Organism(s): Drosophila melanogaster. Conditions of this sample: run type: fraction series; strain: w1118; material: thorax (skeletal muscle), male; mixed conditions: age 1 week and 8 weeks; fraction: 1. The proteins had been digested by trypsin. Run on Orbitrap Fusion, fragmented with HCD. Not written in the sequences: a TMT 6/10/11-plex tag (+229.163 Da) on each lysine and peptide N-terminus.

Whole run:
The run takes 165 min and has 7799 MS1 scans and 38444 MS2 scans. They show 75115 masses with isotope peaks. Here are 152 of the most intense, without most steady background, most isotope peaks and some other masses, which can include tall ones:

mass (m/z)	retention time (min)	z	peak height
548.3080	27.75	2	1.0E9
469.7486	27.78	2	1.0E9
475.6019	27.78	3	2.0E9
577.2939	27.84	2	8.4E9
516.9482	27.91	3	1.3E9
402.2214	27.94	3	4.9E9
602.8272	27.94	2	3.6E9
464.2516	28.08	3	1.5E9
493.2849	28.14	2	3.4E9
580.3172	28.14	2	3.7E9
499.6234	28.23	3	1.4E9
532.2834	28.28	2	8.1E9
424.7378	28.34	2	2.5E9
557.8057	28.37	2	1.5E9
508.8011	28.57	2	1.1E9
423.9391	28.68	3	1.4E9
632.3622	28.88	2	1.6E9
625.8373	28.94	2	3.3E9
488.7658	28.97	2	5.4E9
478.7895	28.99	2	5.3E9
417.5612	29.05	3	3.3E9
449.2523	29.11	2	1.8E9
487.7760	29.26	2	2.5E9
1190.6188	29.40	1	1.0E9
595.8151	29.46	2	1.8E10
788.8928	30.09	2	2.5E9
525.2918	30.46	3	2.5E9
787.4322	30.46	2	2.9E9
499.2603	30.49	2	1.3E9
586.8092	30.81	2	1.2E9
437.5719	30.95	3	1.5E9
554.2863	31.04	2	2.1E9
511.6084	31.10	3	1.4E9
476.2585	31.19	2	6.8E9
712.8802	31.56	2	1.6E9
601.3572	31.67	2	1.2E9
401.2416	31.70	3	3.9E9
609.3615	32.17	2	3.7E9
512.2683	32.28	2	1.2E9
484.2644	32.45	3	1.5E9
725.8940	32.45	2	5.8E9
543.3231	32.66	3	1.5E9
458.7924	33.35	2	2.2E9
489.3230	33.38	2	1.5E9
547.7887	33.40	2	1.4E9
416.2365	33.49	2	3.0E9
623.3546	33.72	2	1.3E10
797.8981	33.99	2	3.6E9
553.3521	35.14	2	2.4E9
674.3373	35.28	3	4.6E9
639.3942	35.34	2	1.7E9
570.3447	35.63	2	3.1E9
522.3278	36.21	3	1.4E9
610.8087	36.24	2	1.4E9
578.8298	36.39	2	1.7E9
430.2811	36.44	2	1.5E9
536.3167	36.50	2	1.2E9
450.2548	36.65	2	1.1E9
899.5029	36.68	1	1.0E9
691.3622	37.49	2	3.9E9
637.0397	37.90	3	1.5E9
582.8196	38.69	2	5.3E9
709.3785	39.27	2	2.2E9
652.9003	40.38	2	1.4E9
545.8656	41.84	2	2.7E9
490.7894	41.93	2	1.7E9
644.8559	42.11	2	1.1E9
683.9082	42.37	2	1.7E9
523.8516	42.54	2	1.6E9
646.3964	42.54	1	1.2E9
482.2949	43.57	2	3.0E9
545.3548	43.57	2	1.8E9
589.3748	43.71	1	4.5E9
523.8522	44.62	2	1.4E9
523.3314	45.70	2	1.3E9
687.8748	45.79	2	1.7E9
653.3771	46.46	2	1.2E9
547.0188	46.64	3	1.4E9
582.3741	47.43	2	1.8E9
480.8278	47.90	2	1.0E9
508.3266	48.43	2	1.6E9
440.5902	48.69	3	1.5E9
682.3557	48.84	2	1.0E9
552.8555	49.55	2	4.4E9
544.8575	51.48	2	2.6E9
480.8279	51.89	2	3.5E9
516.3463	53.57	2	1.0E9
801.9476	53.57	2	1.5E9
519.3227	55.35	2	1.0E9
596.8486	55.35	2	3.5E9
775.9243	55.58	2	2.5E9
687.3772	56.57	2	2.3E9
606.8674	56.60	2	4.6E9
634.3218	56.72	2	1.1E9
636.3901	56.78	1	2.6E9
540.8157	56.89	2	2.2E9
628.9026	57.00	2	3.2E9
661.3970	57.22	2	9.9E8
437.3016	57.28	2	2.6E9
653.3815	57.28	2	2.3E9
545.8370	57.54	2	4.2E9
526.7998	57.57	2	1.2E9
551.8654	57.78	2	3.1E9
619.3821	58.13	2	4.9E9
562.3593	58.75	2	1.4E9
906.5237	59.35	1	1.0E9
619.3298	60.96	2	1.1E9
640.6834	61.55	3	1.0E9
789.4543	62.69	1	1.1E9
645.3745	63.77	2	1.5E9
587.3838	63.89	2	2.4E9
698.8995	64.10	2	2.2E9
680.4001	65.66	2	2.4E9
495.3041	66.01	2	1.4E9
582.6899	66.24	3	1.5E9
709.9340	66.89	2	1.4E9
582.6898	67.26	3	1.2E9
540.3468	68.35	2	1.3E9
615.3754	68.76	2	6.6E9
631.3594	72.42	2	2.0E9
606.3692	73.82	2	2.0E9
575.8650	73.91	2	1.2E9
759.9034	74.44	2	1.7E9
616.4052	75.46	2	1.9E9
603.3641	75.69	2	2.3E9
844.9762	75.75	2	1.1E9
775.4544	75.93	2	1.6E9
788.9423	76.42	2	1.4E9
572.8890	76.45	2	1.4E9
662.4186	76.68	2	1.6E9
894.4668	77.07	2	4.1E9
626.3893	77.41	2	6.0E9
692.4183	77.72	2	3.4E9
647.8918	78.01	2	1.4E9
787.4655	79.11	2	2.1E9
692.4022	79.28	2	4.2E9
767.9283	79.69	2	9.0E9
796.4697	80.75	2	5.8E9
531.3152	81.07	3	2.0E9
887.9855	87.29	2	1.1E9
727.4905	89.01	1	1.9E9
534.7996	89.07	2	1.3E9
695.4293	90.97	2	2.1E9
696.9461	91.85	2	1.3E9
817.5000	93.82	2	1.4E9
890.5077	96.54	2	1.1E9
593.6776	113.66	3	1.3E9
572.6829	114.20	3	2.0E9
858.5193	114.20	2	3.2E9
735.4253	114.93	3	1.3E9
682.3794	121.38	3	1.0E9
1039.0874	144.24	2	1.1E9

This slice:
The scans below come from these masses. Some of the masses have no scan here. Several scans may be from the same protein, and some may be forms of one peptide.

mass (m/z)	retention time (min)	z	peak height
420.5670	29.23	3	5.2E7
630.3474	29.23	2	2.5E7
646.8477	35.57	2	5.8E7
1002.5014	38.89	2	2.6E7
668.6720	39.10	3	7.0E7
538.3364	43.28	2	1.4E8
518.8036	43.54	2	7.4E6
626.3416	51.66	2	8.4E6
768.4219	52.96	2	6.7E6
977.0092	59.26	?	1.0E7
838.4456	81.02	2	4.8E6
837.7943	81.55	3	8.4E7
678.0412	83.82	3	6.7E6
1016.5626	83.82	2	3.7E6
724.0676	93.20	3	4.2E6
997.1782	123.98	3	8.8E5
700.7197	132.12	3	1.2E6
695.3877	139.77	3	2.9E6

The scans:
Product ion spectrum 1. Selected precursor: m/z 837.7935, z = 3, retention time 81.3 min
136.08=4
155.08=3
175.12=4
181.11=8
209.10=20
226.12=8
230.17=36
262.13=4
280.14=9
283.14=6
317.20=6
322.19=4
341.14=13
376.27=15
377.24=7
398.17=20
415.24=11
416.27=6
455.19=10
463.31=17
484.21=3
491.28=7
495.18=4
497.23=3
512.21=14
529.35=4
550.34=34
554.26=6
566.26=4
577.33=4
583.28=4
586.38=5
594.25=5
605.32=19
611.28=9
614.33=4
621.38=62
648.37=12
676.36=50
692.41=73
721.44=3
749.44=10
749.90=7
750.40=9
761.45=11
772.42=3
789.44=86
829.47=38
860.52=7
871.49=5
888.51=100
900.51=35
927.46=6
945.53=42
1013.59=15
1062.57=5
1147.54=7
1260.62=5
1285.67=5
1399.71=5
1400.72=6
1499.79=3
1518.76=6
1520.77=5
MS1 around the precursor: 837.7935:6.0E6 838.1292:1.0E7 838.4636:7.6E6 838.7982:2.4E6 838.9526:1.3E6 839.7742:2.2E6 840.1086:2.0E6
Fragment ions: 376.27 = y1 +K, 463.31 = y2 +S, 550.34 = y3 +S, 621.38 = y4 +A, 692.41 = y5 +A, 829.47 = y6 +H, 415.24 = y6^2, 900.51 = y7 +A, 1013.59 = y8 +I, 377.24 = b1 +F, 491.28 = b2 +N, 605.32 = b3 +N, 676.36 = b4 +A, 789.44 = b5 +L, 888.51 = b6 +V, 945.53 = b7 +G, 1285.67 = b10 +PQD, 1399.71 = b11 +N, 772.42 = b5-17, 871.49 = b6-17, 577.33 = a3, 648.37 = a4, 761.45 = a5, 860.52 = a6, 155.08 = int(GP), 181.11 = int(AH-28), 209.10 = int(AH), 226.12 = int(PQ), 280.14 = int(AHA), 283.14 = int(GPQ), 322.19 = int(IAH), 341.14 = int(PQD), 398.17 = int(GPQD), 455.19 = int(PQDN), 554.26 = int(PQDNV), 230.17 = whole tag, 1400.72 = b11 iso1
Interpretation: FNNALVGPQDNVIAHAASSK [near certain, 99%]
From: GH23390p (Dmel\CG6028, Q95SI7)
Probably mixed in: SVLGYPSELYYR (2+, m/z 838.45): 175.12 = y1, 416.27 = b2, 529.35 = b3, 586.38 = b4, 614.33 = y4, 749.44 = b5, 927.46 = y7, 1062.57 = b8, 1147.54 = y9, 1260.62 = y10

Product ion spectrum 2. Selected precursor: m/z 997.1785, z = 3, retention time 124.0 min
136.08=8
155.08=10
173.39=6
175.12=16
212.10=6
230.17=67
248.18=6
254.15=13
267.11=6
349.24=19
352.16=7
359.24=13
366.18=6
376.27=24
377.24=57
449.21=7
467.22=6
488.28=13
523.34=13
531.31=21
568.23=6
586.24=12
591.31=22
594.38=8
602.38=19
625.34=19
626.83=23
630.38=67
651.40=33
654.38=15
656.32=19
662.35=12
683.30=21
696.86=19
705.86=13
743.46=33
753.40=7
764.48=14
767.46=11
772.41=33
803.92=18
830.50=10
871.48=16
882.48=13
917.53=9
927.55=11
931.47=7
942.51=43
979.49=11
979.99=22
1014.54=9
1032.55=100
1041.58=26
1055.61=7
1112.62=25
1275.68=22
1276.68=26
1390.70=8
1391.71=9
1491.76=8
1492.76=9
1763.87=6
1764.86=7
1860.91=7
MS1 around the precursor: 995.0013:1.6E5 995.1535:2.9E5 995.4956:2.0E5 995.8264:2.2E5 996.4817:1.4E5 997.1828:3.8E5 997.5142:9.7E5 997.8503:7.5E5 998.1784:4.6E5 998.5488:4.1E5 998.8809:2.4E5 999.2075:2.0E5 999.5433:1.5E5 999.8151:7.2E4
Fragment ions: 175.12 = y1 +R, 359.24 = y3 +AL, 488.28 = y4 +E, 625.34 = y5 +H, 772.41 = y6 +F, 871.48 = y7 +V, 942.51 = y8 +A, 1041.58 = y9 +V, 1112.62 = y10 +A, 1275.68 = y11 +Y, 1390.70 = y12 +D, 1491.76 = y13 +T, 1763.87 = y17, 1860.91 = y18 +P, 979.49 = y19^2 +P, 377.24 = b1 +F, 531.31 = b3 +PG, 630.38 = b4 +V, 743.46 = b5 +I, 830.50 = b6 +S, 917.53 = b7 +S, 1032.55 = b8 +D, 1014.54 = b8-18, 349.24 = a1, 602.38 = a4, 155.08 = int(PG), 212.10 = int(PGG), 254.15 = int(PGV), 267.11 = int(HE), 366.18 = int(PPGGG), 467.22 = int(PPGGGT), 136.08 = imm(Y), 230.17 = whole tag, 979.99 = y19^2 iso1, 1276.68 = y11 iso1, 1391.71 = y12 iso1, 1492.76 = y13 iso1, 1764.86 = y17 iso1
Interpretation: FPGVISSDPPGGGTTDYAVAVFHEALR [near certain, 99%]
From: L-threonine 3-dehydrogenase, mitochondrial (Tdh, Q9VPE8)

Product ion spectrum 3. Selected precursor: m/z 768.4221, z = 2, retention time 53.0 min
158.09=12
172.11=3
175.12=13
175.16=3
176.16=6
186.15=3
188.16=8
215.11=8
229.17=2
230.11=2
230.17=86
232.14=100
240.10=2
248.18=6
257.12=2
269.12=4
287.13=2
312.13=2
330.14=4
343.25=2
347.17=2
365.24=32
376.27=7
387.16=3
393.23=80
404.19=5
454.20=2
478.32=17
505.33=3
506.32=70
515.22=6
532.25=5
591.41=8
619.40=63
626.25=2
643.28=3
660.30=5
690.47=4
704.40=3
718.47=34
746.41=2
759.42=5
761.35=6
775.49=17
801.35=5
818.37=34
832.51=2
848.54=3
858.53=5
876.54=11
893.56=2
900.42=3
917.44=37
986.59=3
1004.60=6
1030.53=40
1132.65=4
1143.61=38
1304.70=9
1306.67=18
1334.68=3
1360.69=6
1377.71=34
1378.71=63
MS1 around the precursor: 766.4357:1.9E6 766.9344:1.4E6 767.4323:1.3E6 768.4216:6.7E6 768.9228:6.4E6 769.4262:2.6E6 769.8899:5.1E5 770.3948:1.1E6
Fragment ions: 175.12 = y1 +R, 232.14 = y2 +G, 347.17 = y3 +D, 404.19 = y4 +G, 532.25 = y5 +Q, 660.30 = y6 +Q, 761.35 = y7 +T, 818.37 = y8 +G, 917.44 = y9 +V, 1030.53 = y10 +I, 1143.61 = y11 +I, 393.23 = b1 +Y, 506.32 = b2 +I, 619.40 = b3 +I, 718.47 = b4 +V, 775.49 = b5 +G, 876.54 = b6 +T, 1004.60 = b7 +Q, 1132.65 = b8 +Q, 1304.70 = b10 +GD, 158.09 = y1-17, 215.11 = y2-17, 330.14 = y3-17, 387.16 = y4-17, 515.22 = y5-17, 643.28 = y6-17, 801.35 = y8-17, 900.42 = y9-17, 858.53 = b6-18, 986.59 = b7-18, 365.24 = a1, 478.32 = a2, 591.41 = a3, 690.47 = a4, 848.54 = a6, 759.42 = precursor-18^2, 230.11 = int(TQ), 257.12 = int(QQ), 269.12 = int(GTQ-18), 287.13 = int(GTQ), 230.17 = whole tag
Interpretation: YIIVGTQQGDGR [near certain, 99%]
From: Protein mahjong (mahj, Q9W2F2)

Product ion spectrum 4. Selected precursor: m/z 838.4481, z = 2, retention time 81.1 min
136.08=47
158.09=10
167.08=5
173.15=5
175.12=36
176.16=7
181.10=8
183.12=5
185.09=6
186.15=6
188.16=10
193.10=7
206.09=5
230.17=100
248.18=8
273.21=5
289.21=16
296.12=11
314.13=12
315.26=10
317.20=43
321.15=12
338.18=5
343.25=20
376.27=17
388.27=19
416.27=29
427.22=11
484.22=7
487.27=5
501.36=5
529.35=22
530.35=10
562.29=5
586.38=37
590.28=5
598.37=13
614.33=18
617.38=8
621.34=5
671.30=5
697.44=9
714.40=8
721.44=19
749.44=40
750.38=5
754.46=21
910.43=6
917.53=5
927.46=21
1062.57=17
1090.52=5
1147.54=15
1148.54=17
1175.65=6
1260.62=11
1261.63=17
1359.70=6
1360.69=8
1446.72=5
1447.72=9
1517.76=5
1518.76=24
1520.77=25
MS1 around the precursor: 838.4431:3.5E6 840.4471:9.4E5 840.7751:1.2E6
Fragment ions: 175.12 = y1 +R, 338.18 = y2 +Y, 614.33 = y4 +LY, 927.46 = y7 +PSE, 1090.52 = y8 +Y, 1147.54 = y9 +G, 1260.62 = y10 +L, 1359.70 = y11 +V, 317.20 = b1 +S, 416.27 = b2 +V, 529.35 = b3 +L, 586.38 = b4 +G, 749.44 = b5 +Y, 1062.57 = b8 +PSE, 1175.65 = b9 +L, 158.09 = y1-17, 321.15 = y2-17, 484.22 = y3-17, 910.43 = y7-17, 289.21 = a1, 388.27 = a2, 501.36 = a3, 721.44 = a5, 167.08 = int(PS-18), 185.09 = int(PS), 296.12 = int(PSE-18), 314.13 = int(PSE), 427.22 = int(PSEL), 590.28 = int(PSELY), 136.08 = imm(Y), 230.17 = whole tag, 1148.54 = y9 iso1, 1360.69 = y11 iso1
Interpretation: SVLGYPSELYYR [near certain, 99%]
From: GH20226p (ORE-8, Q7K3Q2)

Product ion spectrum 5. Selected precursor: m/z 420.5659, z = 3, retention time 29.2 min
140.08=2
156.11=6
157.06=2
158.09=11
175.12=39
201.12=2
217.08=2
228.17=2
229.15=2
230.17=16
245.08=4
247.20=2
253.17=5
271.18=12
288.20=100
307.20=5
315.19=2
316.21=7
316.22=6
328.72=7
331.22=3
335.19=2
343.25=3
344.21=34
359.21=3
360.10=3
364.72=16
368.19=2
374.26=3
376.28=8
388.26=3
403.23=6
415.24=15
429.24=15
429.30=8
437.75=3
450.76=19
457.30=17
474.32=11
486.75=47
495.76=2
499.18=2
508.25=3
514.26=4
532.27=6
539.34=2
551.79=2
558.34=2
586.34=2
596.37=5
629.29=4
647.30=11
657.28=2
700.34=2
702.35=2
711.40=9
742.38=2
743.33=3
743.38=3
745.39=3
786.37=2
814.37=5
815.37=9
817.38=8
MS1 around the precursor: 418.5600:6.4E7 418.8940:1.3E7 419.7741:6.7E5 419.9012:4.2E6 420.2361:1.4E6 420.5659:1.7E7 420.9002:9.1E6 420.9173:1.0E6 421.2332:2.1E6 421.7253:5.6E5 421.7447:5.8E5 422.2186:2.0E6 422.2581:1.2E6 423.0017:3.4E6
Fragment ions: 175.12 = y1 +R, 288.20 = y2 +L, 403.23 = y3 +D, 532.27 = y4 +E, 647.30 = y5 +D, 344.21 = b1 +N, 457.30 = b2 +L, 307.20 = b3^2 +R, 364.72 = b4^2 +D, 429.24 = b5^2 +E, 486.75 = b6^2 +D, 158.09 = y1-17, 271.18 = y2-17, 514.26 = y4-18, 629.29 = y5-18, 786.37 = y6-17, 596.37 = b3-17, 711.40 = b4-17, 316.22 = a1, 429.30 = a2, 217.08 = int(DE-28), 245.08 = int(DE), 360.10 = int(DED), 230.17 = whole tag
Interpretation: NLRDEDLR [near certain, 99%]
From: Uncharacterized protein DmX (Rbcn-3A, Q24593)

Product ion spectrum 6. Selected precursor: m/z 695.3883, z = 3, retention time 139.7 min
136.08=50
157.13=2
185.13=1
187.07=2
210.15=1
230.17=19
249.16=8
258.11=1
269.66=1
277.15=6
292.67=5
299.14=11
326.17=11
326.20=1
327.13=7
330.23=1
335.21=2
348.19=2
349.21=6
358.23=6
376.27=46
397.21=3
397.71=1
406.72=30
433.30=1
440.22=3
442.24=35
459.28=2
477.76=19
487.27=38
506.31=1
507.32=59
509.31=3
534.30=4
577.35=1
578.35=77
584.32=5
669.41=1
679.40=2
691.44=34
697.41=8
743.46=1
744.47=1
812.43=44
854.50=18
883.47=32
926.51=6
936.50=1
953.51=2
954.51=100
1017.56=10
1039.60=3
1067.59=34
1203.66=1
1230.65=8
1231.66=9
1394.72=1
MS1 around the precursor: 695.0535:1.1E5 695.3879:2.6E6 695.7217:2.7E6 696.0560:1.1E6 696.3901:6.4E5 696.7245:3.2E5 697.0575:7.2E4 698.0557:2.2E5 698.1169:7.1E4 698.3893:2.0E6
Fragment ions: 376.27 = y1 +K, 507.32 = y2 +M, 578.35 = y3 +A, 691.44 = y4 +L, 854.50 = y5 +Y, 1017.56 = y6 +Y, 358.23 = b1 +Q, 487.27 = b2 +E, 584.32 = b3 +P, 697.41 = b4 +L, 812.43 = b5 +D, 883.47 = b6 +A, 954.51 = b7 +A, 1067.59 = b8 +I, 1230.65 = b9 +Y, 679.40 = b4-18, 936.50 = b7-18, 330.23 = a1, 459.28 = a2, 669.41 = a4, 926.51 = a7, 1039.60 = a8, 157.13 = int(AI-28), 185.13 = int(AI), 187.07 = int(DA), 249.16 = int(IY-28), 258.11 = int(DAA), 277.15 = int(IY), 299.14 = int(YY-28), 326.17 = int(PLD), 327.13 = int(YY), 348.19 = int(AIY), 397.21 = int(PLDA), 440.22 = int(IYY), 136.08 = imm(Y), 230.17 = whole tag, 1231.66 = b9 iso1
Interpretation: QEPLDAAIYYLAMK [near certain, 99%]
From: Uncharacterized protein DmX (Rbcn-3A, Q24593)

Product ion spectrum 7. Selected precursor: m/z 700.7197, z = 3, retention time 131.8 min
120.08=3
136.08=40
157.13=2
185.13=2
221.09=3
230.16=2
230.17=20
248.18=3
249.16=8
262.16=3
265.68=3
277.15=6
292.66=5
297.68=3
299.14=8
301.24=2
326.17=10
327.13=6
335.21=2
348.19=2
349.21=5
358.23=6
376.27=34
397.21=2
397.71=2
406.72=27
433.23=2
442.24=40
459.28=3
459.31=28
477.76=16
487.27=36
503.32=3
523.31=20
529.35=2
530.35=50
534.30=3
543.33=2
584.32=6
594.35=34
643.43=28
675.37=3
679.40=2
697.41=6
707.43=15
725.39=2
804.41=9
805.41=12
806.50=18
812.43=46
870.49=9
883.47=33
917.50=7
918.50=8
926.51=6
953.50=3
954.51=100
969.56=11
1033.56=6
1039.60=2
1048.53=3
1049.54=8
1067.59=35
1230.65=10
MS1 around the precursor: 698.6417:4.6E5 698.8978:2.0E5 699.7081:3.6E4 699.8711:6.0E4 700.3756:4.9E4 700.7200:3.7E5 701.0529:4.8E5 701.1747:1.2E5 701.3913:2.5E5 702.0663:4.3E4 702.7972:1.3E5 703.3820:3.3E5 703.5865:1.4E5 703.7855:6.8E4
Compared with scan 6, the neutral mass is about 15.99 Da heavier. Shared peaks include scan 6's b3, b4, b5, b6, b7, b8, b9 and y1. Shifted by that mass: scan 6's y2 to 523.31, y3 to 594.35, y4 to 707.43, y5 to 870.49, y6 to 1033.56.
Fragment ions: 376.27 = y1 +K, 523.31 = y2 +M(+15.99), 262.16 = y2^2, 594.35 = y3 +A, 297.68 = y3^2, 707.43 = y4 +L, 870.49 = y5 +Y, 1033.56 = y6 +Y, 358.23 = b1 +Q, 487.27 = b2 +E, 584.32 = b3 +P, 697.41 = b4 +L, 812.43 = b5 +D, 883.47 = b6 +A, 954.51 = b7 +A, 1067.59 = b8 +I, 1230.65 = b9 +Y, 459.31 = y2-64, 230.16 = y2-64^2, 530.35 = y3-64, 265.68 = y3-64^2, 643.43 = y4-64, 806.50 = y5-64, 969.56 = y6-64, 679.40 = b4-18, 459.28 = a2, 926.51 = a7, 1039.60 = a8, 157.13 = int(AI-28), 185.13 = int(AI), 249.16 = int(IY-28), 277.15 = int(IY), 299.14 = int(YY-28), 326.17 = int(PLD), 327.13 = int(YY), 348.19 = int(AIY), 397.21 = int(PLDA), 136.08 = imm(Y), 230.17 = whole tag
Interpretation: QEPLDAAIYYLAM(+15.99)K [near certain, 99%]
From: Uncharacterized protein DmX (Rbcn-3A, Q24593)

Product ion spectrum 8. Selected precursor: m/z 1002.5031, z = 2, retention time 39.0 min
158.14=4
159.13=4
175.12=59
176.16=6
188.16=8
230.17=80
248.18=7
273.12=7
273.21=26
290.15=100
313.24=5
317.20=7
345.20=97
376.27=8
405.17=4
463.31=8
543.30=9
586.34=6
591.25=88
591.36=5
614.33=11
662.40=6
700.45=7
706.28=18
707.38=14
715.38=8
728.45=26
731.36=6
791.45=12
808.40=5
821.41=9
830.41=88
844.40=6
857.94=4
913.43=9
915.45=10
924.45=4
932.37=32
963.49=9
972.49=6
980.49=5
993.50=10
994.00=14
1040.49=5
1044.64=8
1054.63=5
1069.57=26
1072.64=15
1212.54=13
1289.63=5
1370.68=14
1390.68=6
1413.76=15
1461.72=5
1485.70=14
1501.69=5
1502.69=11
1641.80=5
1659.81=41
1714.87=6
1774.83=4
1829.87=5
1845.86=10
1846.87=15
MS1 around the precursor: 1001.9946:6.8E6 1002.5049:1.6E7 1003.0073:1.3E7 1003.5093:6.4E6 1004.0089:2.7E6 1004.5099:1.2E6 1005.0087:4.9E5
Fragment ions: 175.12 = y1 +R, 290.15 = y2 +D, 405.17 = y3 +D, 591.25 = y4 +W, 706.28 = y5 +D, 932.37 = y7 +PE, 1289.63 = y8 +K, 1390.68 = y9 +T, 1461.72 = y10 +A, 731.36 = y10^2, 1659.81 = y12 +PT, 830.41 = y12^2, 345.20 = b1 +D, 543.30 = b3 +PT, 614.33 = b4 +A, 715.38 = b5 +T, 1072.64 = b6 +K, 1413.76 = b9 +PED, 707.38 = b9^2, 1714.87 = b11 +WD, 857.94 = b11^2, 915.45 = b12^2 +D, 273.12 = y2-17, 1641.80 = y12-18, 821.41 = y12-18^2, 1054.63 = b6-18, 317.20 = a1, 586.34 = a4, 1044.64 = a6, 993.50 = precursor-18^2, 994.00 = precursor-17^2, 728.45 = int(PTATK), 230.17 = whole tag
Interpretation: DPTATKPEDWDDR [near certain, 99%]
From: Calreticulin (Calr, P29413)

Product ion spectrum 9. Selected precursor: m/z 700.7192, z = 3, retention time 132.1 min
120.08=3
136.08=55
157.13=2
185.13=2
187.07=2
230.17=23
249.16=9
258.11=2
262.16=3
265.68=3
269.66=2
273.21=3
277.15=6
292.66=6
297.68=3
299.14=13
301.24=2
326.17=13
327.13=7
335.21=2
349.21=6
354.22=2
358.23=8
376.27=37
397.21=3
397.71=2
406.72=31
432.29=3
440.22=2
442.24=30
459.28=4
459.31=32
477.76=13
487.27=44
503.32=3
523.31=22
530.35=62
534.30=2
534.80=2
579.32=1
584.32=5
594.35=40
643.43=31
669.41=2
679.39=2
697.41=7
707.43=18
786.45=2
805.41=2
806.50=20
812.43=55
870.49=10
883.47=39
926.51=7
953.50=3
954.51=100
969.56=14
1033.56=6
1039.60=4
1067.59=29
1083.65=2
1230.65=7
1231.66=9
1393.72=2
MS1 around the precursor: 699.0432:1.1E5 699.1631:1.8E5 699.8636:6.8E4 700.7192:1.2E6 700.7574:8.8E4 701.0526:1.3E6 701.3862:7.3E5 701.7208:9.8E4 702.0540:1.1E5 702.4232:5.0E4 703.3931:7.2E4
Same precursor as scan 7 and at about the same time. The peaks in common include scan 7's y1, y2, y2^2, y3, y3^2, y4, y5 and y6.
Fragment ions: 376.27 = y1 +K, 523.31 = y2 +M(+15.99), 262.16 = y2^2, 594.35 = y3 +A, 297.68 = y3^2, 707.43 = y4 +L, 354.22 = y4^2, 870.49 = y5 +Y, 1033.56 = y6 +Y, 358.23 = b1 +Q, 487.27 = b2 +E, 584.32 = b3 +P, 697.41 = b4 +L, 812.43 = b5 +D, 883.47 = b6 +A, 954.51 = b7 +A, 1067.59 = b8 +I, 1230.65 = b9 +Y, 1393.72 = b10 +Y, 459.31 = y2-64, 530.35 = y3-64, 265.68 = y3-64^2, 643.43 = y4-64, 806.50 = y5-64, 969.56 = y6-64, 679.39 = b4-18, 459.28 = a2, 669.41 = a4, 926.51 = a7, 1039.60 = a8, 157.13 = int(AI-28), 185.13 = int(AI), 187.07 = int(DA), 249.16 = int(IY-28), 258.11 = int(DAA), 277.15 = int(IY), 299.14 = int(YY-28), 326.17 = int(PLD), 327.13 = int(YY), 397.21 = int(PLDA), 440.22 = int(IYY), 136.08 = imm(Y), 230.17 = whole tag, 1231.66 = b9 iso1
Interpretation: QEPLDAAIYYLAM(+15.99)K [near certain, 99%]
From: Uncharacterized protein DmX (Rbcn-3A, Q24593)

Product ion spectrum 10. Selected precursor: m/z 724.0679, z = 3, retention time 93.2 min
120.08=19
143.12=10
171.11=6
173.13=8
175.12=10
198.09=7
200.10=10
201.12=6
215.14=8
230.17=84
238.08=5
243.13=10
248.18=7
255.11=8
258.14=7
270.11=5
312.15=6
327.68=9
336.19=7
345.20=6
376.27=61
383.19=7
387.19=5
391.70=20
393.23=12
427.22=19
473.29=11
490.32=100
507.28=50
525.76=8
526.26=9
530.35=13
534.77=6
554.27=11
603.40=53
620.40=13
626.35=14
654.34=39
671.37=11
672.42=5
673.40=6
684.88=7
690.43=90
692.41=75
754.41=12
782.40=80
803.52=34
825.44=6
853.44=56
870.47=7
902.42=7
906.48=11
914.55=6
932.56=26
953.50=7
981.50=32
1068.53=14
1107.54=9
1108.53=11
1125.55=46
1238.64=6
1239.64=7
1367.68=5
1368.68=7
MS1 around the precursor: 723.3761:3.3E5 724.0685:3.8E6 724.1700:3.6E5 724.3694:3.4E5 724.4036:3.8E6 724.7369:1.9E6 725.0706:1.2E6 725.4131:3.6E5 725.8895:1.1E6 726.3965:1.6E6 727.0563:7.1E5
Fragment ions: 376.27 = y1 +K, 490.32 = y2 +N, 603.40 = y3 +L, 690.43 = y4 +S, 803.52 = y5 +L, 932.56 = y6 +E, 393.23 = b1 +Y, 507.28 = b2 +N, 654.34 = b3 +F, 782.40 = b4 +Q, 853.44 = b5 +A, 981.50 = b6 +Q, 1068.53 = b7 +S, 1125.55 = b8 +G, 1238.64 = b9 +I, 1367.68 = b10 +E, 473.29 = y2-17, 672.42 = y4-18, 673.40 = y4-17, 914.55 = y6-18, 1107.54 = b8-18, 1108.53 = b8-17, 626.35 = a3, 754.41 = a4, 825.44 = a5, 953.50 = a6, 143.12 = int(GI-28), 171.11 = int(GI), 173.13 = int(LS-28), 200.10 = int(QA), 201.12 = int(LS), 215.14 = int(IE-28), 243.13 = int(IE), 258.14 = int(SGI), 387.19 = int(SGIE), 120.08 = imm(F), 230.17 = whole tag, 1239.64 = b9 iso1, 1368.68 = b10 iso1
Interpretation: YNFQAQSGIELSLNK [near certain, 99%]
From: CAP, isoform AC (CAP, A0A6M3QH40)

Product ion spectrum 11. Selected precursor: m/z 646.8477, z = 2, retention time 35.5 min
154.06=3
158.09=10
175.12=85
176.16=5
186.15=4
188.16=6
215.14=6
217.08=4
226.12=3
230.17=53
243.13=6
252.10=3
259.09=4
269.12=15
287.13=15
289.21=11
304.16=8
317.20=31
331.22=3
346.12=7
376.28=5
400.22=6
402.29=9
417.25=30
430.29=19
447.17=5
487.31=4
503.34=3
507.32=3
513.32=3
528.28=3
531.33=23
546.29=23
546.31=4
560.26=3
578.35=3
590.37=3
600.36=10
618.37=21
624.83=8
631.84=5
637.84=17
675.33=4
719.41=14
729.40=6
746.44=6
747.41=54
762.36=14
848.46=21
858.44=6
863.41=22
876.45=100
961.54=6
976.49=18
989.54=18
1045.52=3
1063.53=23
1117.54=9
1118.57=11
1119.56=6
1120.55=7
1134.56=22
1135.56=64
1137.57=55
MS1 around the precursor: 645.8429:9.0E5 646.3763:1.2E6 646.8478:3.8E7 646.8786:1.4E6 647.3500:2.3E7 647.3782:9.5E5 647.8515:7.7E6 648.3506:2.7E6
Fragment ions: 175.12 = y1 +R, 304.16 = y2 +E, 417.25 = y3 +I, 546.29 = y4 +E, 675.33 = y5 +E, 762.36 = y6 +S, 863.41 = y7 +T, 976.49 = y8 +L, 317.20 = b1 +S, 430.29 = b2 +L, 531.33 = b3 +T, 618.37 = b4 +S, 747.41 = b5 +E, 876.45 = b6 +E, 989.54 = b7 +I, 1118.57 = b8 +E, 158.09 = y1-17, 287.13 = y2-17, 400.22 = y3-17, 528.28 = y4-18, 513.32 = b3-18, 600.36 = b4-18, 729.40 = b5-18, 858.44 = b6-18, 289.21 = a1, 402.29 = a2, 503.34 = a3, 590.37 = a4, 719.41 = a5, 848.46 = a6, 637.84 = precursor-18^2, 215.14 = int(LT), 217.08 = int(SE), 243.13 = int(EI), 259.09 = int(EE), 346.12 = int(SEE), 447.17 = int(TSEE), 230.17 = whole tag
Interpretation: SLTSEEIER [near certain, 99%]
From: Phosphatidylinositol 5-phosphate 4-kinase, isoform A (PIP4K, Q8SXX1)
Probably mixed in: TTNPAAMK (2+, m/z 646.38): 376.28 = y1, 507.32 = y2, 546.31 = b3, 578.35 = y3, 746.44 = y5, 961.54 = y7

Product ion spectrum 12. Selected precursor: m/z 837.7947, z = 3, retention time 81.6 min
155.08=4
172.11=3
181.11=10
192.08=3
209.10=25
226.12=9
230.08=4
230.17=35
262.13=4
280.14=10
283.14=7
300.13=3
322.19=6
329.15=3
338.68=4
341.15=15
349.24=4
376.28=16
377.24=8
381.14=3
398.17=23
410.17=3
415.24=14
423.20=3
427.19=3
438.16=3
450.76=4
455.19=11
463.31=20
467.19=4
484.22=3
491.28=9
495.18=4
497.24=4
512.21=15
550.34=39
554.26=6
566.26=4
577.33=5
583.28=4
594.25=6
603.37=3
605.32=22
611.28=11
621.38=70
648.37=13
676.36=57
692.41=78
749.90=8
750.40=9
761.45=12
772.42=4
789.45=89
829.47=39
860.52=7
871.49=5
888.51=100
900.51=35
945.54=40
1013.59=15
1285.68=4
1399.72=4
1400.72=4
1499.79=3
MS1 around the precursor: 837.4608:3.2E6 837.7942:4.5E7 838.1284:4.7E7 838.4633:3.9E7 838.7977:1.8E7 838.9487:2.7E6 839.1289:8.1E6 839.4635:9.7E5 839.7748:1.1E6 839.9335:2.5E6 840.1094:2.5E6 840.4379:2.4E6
The same precursor as scan 1 and at about the same time. Recurring here: that scan's y2, y3, y4, y5, y6, y6^2, y7 and y8.
Fragment ions: 376.28 = y1 +K, 463.31 = y2 +S, 550.34 = y3 +S, 621.38 = y4 +A, 692.41 = y5 +A, 829.47 = y6 +H, 415.24 = y6^2, 900.51 = y7 +A, 450.76 = y7^2, 1013.59 = y8 +I, 377.24 = b1 +F, 491.28 = b2 +N, 605.32 = b3 +N, 676.36 = b4 +A, 789.45 = b5 +L, 888.51 = b6 +V, 945.54 = b7 +G, 1285.68 = b10 +PQD, 1399.72 = b11 +N, 603.37 = y4-18, 772.42 = b5-17, 871.49 = b6-17, 349.24 = a1, 577.33 = a3, 648.37 = a4, 761.45 = a5, 860.52 = a6, 155.08 = int(GP), 181.11 = int(AH-28), 209.10 = int(AH), 226.12 = int(PQ), 230.08 = int(DN), 280.14 = int(AHA), 283.14 = int(GPQ), 300.13 = int(NNA), 322.19 = int(IAH), 329.15 = int(DNV), 341.15 = int(PQD), 398.17 = int(GPQD), 455.19 = int(PQDN), 554.26 = int(PQDNV), 230.17 = whole tag, 1400.72 = b11 iso1
Interpretation: FNNALVGPQDNVIAHAASSK [near certain, 99%]
From: GH23390p (Dmel\CG6028, Q95SI7)

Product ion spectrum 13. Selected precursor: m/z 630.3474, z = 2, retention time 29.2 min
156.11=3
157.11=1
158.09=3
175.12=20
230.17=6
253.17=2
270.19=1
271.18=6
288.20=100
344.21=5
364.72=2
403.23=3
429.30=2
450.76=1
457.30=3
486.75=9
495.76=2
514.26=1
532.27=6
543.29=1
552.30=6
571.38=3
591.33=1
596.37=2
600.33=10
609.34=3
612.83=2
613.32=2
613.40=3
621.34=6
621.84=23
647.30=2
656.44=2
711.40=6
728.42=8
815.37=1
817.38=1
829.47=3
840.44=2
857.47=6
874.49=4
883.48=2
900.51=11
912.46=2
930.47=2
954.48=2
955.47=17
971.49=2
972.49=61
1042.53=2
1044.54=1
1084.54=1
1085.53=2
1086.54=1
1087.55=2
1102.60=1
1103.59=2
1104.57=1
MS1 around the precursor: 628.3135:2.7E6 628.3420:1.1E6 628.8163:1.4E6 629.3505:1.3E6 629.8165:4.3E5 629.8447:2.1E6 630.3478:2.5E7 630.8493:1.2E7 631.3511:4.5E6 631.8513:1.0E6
The same neutral mass as scan 5, at another charge and at about the same time. The peaks in common include scan 5's b2, b4^2, b6^2, y1, y2, y3, y4 and y5.
Fragment ions: 175.12 = y1 +R, 288.20 = y2 +L, 403.23 = y3 +D, 532.27 = y4 +E, 647.30 = y5 +D, 344.21 = b1 +N, 457.30 = b2 +L, 613.40 = b3 +R, 728.42 = b4 +D, 364.72 = b4^2, 857.47 = b5 +E, 972.49 = b6 +D, 486.75 = b6^2, 543.29 = b7^2 +L, 157.11 = y1-18, 158.09 = y1-17, 270.19 = y2-18, 271.18 = y2-17, 514.26 = y4-18, 596.37 = b3-17, 711.40 = b4-17, 840.44 = b5-17, 954.48 = b6-18, 955.47 = b6-17, 429.30 = a2, 829.47 = a5, 621.34 = precursor-18^2, 621.84 = precursor-17^2, 230.17 = whole tag
Interpretation: NLRDEDLR [near certain, 99%]
From: Uncharacterized protein DmX (Rbcn-3A, Q24593)

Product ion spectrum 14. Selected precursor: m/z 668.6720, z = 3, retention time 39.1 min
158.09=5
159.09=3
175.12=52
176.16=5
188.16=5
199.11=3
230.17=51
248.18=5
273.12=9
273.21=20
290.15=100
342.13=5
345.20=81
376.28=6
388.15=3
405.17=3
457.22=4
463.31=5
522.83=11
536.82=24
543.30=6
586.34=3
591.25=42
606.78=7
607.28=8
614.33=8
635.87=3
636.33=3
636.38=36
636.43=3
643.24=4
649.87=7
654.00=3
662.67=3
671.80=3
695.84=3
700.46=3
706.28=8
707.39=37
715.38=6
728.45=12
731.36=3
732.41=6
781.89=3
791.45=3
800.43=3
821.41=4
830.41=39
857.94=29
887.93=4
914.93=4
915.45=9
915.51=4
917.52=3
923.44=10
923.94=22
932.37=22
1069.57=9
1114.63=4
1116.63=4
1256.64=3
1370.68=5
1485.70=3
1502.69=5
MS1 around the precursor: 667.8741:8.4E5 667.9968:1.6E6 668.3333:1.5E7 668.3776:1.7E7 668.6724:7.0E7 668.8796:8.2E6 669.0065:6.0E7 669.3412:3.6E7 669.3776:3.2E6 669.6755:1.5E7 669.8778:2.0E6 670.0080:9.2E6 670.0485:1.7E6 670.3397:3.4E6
The same neutral mass as scan 8, in a different charge state and at about the same time. The peaks in common include that scan's y1, y2, y3, y4, y5, y7, y10^2 and y12^2.
Fragment ions: 175.12 = y1 +R, 290.15 = y2 +D, 405.17 = y3 +D, 591.25 = y4 +W, 706.28 = y5 +D, 932.37 = y7 +PE, 695.84 = y9^2 +TK, 731.36 = y10^2 +A, 781.89 = y11^2 +T, 830.41 = y12^2 +P, 345.20 = b1 +D, 543.30 = b3 +PT, 614.33 = b4 +A, 715.38 = b5 +T, 536.82 = b6^2 +K, 649.87 = b8^2 +PE, 707.39 = b9^2 +D, 800.43 = b10^2 +W, 857.94 = b11^2 +D, 915.45 = b12^2 +D, 158.09 = y1-17, 273.12 = y2-17, 388.15 = y3-17, 821.41 = y12-18^2, 586.34 = a4, 662.67 = precursor-18^3, 199.11 = int(PT), 342.13 = int(PED), 643.24 = int(PEDWD), 728.45 = int(PTATK), 159.09 = imm(W), 230.17 = whole tag
Interpretation: DPTATKPEDWDDR [near certain, 99%]
From: Calreticulin (Calr, P29413)

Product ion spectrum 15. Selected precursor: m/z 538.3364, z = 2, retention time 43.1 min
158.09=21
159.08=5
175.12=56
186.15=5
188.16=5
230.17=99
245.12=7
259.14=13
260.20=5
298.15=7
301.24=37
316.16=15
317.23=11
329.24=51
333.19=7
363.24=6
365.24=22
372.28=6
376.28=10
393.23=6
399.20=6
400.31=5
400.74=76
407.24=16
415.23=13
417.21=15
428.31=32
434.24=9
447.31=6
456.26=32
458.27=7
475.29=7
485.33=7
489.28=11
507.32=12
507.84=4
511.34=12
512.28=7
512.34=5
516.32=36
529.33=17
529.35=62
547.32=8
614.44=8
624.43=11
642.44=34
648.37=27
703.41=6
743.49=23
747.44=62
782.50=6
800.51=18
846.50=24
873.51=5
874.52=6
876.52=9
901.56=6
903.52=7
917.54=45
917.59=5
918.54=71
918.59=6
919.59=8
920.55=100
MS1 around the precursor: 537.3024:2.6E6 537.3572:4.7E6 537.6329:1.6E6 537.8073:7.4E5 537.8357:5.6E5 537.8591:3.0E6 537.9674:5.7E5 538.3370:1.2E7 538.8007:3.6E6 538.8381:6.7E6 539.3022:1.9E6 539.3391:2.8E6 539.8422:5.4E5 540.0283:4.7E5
Fragment ions: 175.12 = y1 +R, 333.19 = y3 +GT, 434.24 = y4 +T, 547.32 = y5 +I, 648.37 = y6 +T, 747.44 = y7 +V, 329.24 = b1 +V, 428.31 = b2 +V, 529.35 = b3 +T, 642.44 = b4 +I, 743.49 = b5 +T, 800.51 = b6 +G, 901.56 = b7 +T, 158.09 = y1-17, 259.14 = y2-17, 316.16 = y3-17, 417.21 = y4-17, 511.34 = b3-18, 624.43 = b4-18, 782.50 = b6-18, 301.24 = a1, 400.31 = a2, 614.44 = a4, 529.33 = precursor-18^2, 159.08 = int(TG), 230.17 = whole tag
Interpretation: VVTITGTR [near certain, 99%]
From: Large ribosomal subunit protein uL6 (RpL9, P50882)

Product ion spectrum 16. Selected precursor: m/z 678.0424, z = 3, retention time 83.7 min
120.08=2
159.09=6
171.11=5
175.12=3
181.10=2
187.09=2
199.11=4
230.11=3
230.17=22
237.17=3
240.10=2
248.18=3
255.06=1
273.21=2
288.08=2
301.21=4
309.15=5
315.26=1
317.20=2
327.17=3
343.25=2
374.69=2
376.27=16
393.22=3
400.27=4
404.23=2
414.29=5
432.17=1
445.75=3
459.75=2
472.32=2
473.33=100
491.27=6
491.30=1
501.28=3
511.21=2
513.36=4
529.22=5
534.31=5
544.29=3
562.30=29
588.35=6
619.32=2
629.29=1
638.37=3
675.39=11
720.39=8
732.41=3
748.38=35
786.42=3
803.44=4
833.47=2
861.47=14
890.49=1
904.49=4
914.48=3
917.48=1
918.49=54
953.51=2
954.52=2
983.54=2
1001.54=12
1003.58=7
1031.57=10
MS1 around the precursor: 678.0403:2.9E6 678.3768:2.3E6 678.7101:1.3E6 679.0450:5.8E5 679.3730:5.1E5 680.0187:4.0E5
Fragment ions: 376.27 = y1 +K, 473.33 = y2 +P, 237.17 = y2^2, 588.35 = y3 +D, 675.39 = y4 +S, 803.44 = y5 +Q, 904.49 = y6 +T, 1001.54 = y7 +P, 501.28 = y7^2, 317.20 = b1 +S, 404.23 = b2 +S, 491.27 = b3 +S, 562.30 = b4 +A, 748.38 = b5 +W, 861.47 = b6 +L, 918.49 = b7 +G, 1031.57 = b8 +L, 786.42 = y5-17, 393.22 = y5-18^2, 983.54 = y7-18, 544.29 = b4-18, 534.31 = a4, 720.39 = a5, 833.47 = a6, 890.49 = a7, 1003.58 = a8, 171.11 = int(LG), 181.10 = int(PT-18), 199.11 = int(PT), 230.11 = int(TQ), 309.15 = int(PTQ-18), 327.17 = int(PTQ), 432.17 = int(TQSD), 529.22 = int(PTQSD), 159.09 = imm(W), 230.17 = whole tag
Interpretation: SSSAWLGLPTQSDPK [near certain, 99%]
From: CAP, isoform AC (CAP, A0A6M3QH40)

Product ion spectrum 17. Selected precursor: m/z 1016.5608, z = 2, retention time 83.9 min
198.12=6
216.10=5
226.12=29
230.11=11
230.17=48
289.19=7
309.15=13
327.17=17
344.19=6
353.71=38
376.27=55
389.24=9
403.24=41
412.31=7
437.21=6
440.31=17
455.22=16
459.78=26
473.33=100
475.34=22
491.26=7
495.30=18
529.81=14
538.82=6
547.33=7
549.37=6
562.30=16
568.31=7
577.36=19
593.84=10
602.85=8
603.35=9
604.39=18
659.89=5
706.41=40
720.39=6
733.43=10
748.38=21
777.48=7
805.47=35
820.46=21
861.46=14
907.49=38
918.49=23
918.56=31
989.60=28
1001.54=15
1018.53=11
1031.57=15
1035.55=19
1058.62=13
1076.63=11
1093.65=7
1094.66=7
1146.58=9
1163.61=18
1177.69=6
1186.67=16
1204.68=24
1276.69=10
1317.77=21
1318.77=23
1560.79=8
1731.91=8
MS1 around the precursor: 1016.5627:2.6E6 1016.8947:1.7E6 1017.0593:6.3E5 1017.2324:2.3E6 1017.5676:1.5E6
The same neutral mass as scan 16, at another charge and at about the same time. Shared peaks include scan 16's b4, b5, b6, b7, b8, y1, y2 and y7.
Fragment ions: 376.27 = y1 +K, 473.33 = y2 +P, 1001.54 = y7, 491.26 = b3 +SSS, 562.30 = b4 +A, 748.38 = b5 +W, 861.46 = b6 +L, 918.49 = b7 +G, 1031.57 = b8 +L, 720.39 = a5, 309.15 = int(PTQ-18), 327.17 = int(PTQ), 230.17 = whole tag
Interpretation: SSSAWLGLPTQSDPK [near certain, 99%]
From: CAP, isoform AC (CAP, A0A6M3QH40)

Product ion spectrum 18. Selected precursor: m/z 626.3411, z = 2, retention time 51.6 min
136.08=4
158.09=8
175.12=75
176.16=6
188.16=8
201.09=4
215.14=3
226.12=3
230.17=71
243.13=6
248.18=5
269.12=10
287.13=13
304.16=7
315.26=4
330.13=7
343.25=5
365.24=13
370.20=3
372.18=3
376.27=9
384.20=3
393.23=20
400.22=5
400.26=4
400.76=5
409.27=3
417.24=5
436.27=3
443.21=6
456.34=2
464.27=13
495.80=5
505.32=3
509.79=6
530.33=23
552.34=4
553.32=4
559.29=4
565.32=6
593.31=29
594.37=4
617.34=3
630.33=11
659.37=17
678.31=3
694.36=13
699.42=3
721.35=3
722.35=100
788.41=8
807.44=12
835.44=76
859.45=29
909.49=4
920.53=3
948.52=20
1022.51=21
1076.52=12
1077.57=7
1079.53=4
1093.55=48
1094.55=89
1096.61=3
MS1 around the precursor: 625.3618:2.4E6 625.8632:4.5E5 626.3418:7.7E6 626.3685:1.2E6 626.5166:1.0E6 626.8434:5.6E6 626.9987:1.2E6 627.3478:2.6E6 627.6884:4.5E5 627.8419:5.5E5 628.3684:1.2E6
Fragment ions: 175.12 = y1 +R, 304.16 = y2 +E, 417.24 = y3 +I, 530.33 = y4 +L, 659.37 = y5 +E, 788.41 = y6 +E, 859.45 = y7 +A, 393.23 = b1 +Y, 464.27 = b2 +A, 593.31 = b3 +E, 722.35 = b4 +E, 835.44 = b5 +L, 948.52 = b6 +I, 1077.57 = b7 +E, 158.09 = y1-17, 287.13 = y2-17, 400.22 = y3-17, 365.24 = a1, 436.27 = a2, 565.32 = a3, 694.36 = a4, 807.44 = a5, 920.53 = a6, 617.34 = precursor-18^2, 201.09 = int(AE), 215.14 = int(EL-28), 243.13 = int(EL), 330.13 = int(AEE), 372.18 = int(EEL), 443.21 = int(AEEL), 136.08 = imm(Y), 230.17 = whole tag
Interpretation: YAEELIER [near certain, 99%]
From: Protein mahjong (mahj, Q9W2F2)

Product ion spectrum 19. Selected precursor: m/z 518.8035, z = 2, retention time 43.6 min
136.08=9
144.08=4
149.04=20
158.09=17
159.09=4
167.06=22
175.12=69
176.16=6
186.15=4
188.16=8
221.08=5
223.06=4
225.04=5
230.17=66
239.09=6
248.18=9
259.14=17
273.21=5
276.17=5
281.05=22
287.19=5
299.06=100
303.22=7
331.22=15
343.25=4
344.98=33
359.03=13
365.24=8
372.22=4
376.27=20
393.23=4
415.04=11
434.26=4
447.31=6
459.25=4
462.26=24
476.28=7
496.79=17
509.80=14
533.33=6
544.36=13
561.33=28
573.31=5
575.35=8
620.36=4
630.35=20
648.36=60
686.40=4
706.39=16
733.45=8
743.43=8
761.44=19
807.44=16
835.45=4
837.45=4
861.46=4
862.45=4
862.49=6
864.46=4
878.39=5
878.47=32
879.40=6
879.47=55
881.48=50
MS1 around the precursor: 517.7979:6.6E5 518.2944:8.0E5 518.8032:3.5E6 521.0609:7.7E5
Fragment ions: 175.12 = y1 +R, 276.17 = y2 +T, 476.28 = y4 +SL, 575.35 = y5 +V, 706.39 = y6 +M, 331.22 = b1 +T, 462.26 = b2 +M, 561.33 = b3 +V, 648.36 = b4 +S, 761.44 = b5 +L, 862.49 = b6 +T, 158.09 = y1-17, 259.14 = y2-17, 372.22 = y3-17, 459.25 = y4-17, 630.35 = b4-18, 743.43 = b5-18, 303.22 = a1, 434.26 = a2, 533.33 = a3, 620.36 = a4, 733.45 = a5, 509.80 = precursor-18^2, 230.17 = whole tag
Interpretation: TMVSLTR [near certain, 99%]
From: Uncharacterized protein, isoform C (Dmel\CG1607, A0A0B4KHK8)

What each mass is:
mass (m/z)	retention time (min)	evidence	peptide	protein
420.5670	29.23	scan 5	NLRDEDLR	Rbcn-3A
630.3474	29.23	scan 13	NLRDEDLR	Rbcn-3A
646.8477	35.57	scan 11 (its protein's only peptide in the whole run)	SLTSEEIER	PIP4K (rests on one peptide)
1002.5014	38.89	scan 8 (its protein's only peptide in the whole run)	DPTATKPEDWDDR	Calr (rests on one peptide)
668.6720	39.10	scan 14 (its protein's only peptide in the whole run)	DPTATKPEDWDDR	Calr (rests on one peptide)
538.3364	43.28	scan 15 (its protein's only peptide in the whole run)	VVTITGTR	RpL9 (rests on one peptide)
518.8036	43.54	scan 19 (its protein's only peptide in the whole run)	TMVSLTR	Uncharacterized protein, isoform C (A0A0B4KHK8) (rests on one peptide)
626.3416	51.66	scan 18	YAEELIER	mahj
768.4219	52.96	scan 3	YIIVGTQQGDGR	mahj
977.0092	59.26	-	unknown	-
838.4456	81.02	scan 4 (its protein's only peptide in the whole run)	SVLGYPSELYYR	ORE-8 (rests on one peptide)
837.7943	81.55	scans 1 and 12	FNNALVGPQDNVIAHAASSK	GH23390p (Q95SI7)
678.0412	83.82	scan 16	SSSAWLGLPTQSDPK	CAP
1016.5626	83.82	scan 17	SSSAWLGLPTQSDPK	CAP
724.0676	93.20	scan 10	YNFQAQSGIELSLNK	CAP
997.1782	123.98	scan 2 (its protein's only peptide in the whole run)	FPGVISSDPPGGGTTDYAVAVFHEALR	Tdh (rests on one peptide)
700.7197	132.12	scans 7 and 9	QEPLDAAIYYLAM(+15.99)K	Rbcn-3A
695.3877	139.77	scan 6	QEPLDAAIYYLAMK	Rbcn-3A

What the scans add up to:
- Scans 3 and 18: 2 peptides of Protein mahjong (mahj, Q9W2F2). These scans cover residues 781-788 and 1167-1178 of its 1544 residues.
- Scans 5, 6, 7, 9 and 13: 2 peptides of Uncharacterized protein DmX (Rbcn-3A, Q24593). These scans cover residues 1548-1555 and 1980-1993 of its 3429 residues.
- Scans 10, 16 and 17: 2 peptides of CAP, isoform AC (CAP, A0A6M3QH40). These scans cover residues 984-998 and 2389-2403 of its 2568 residues.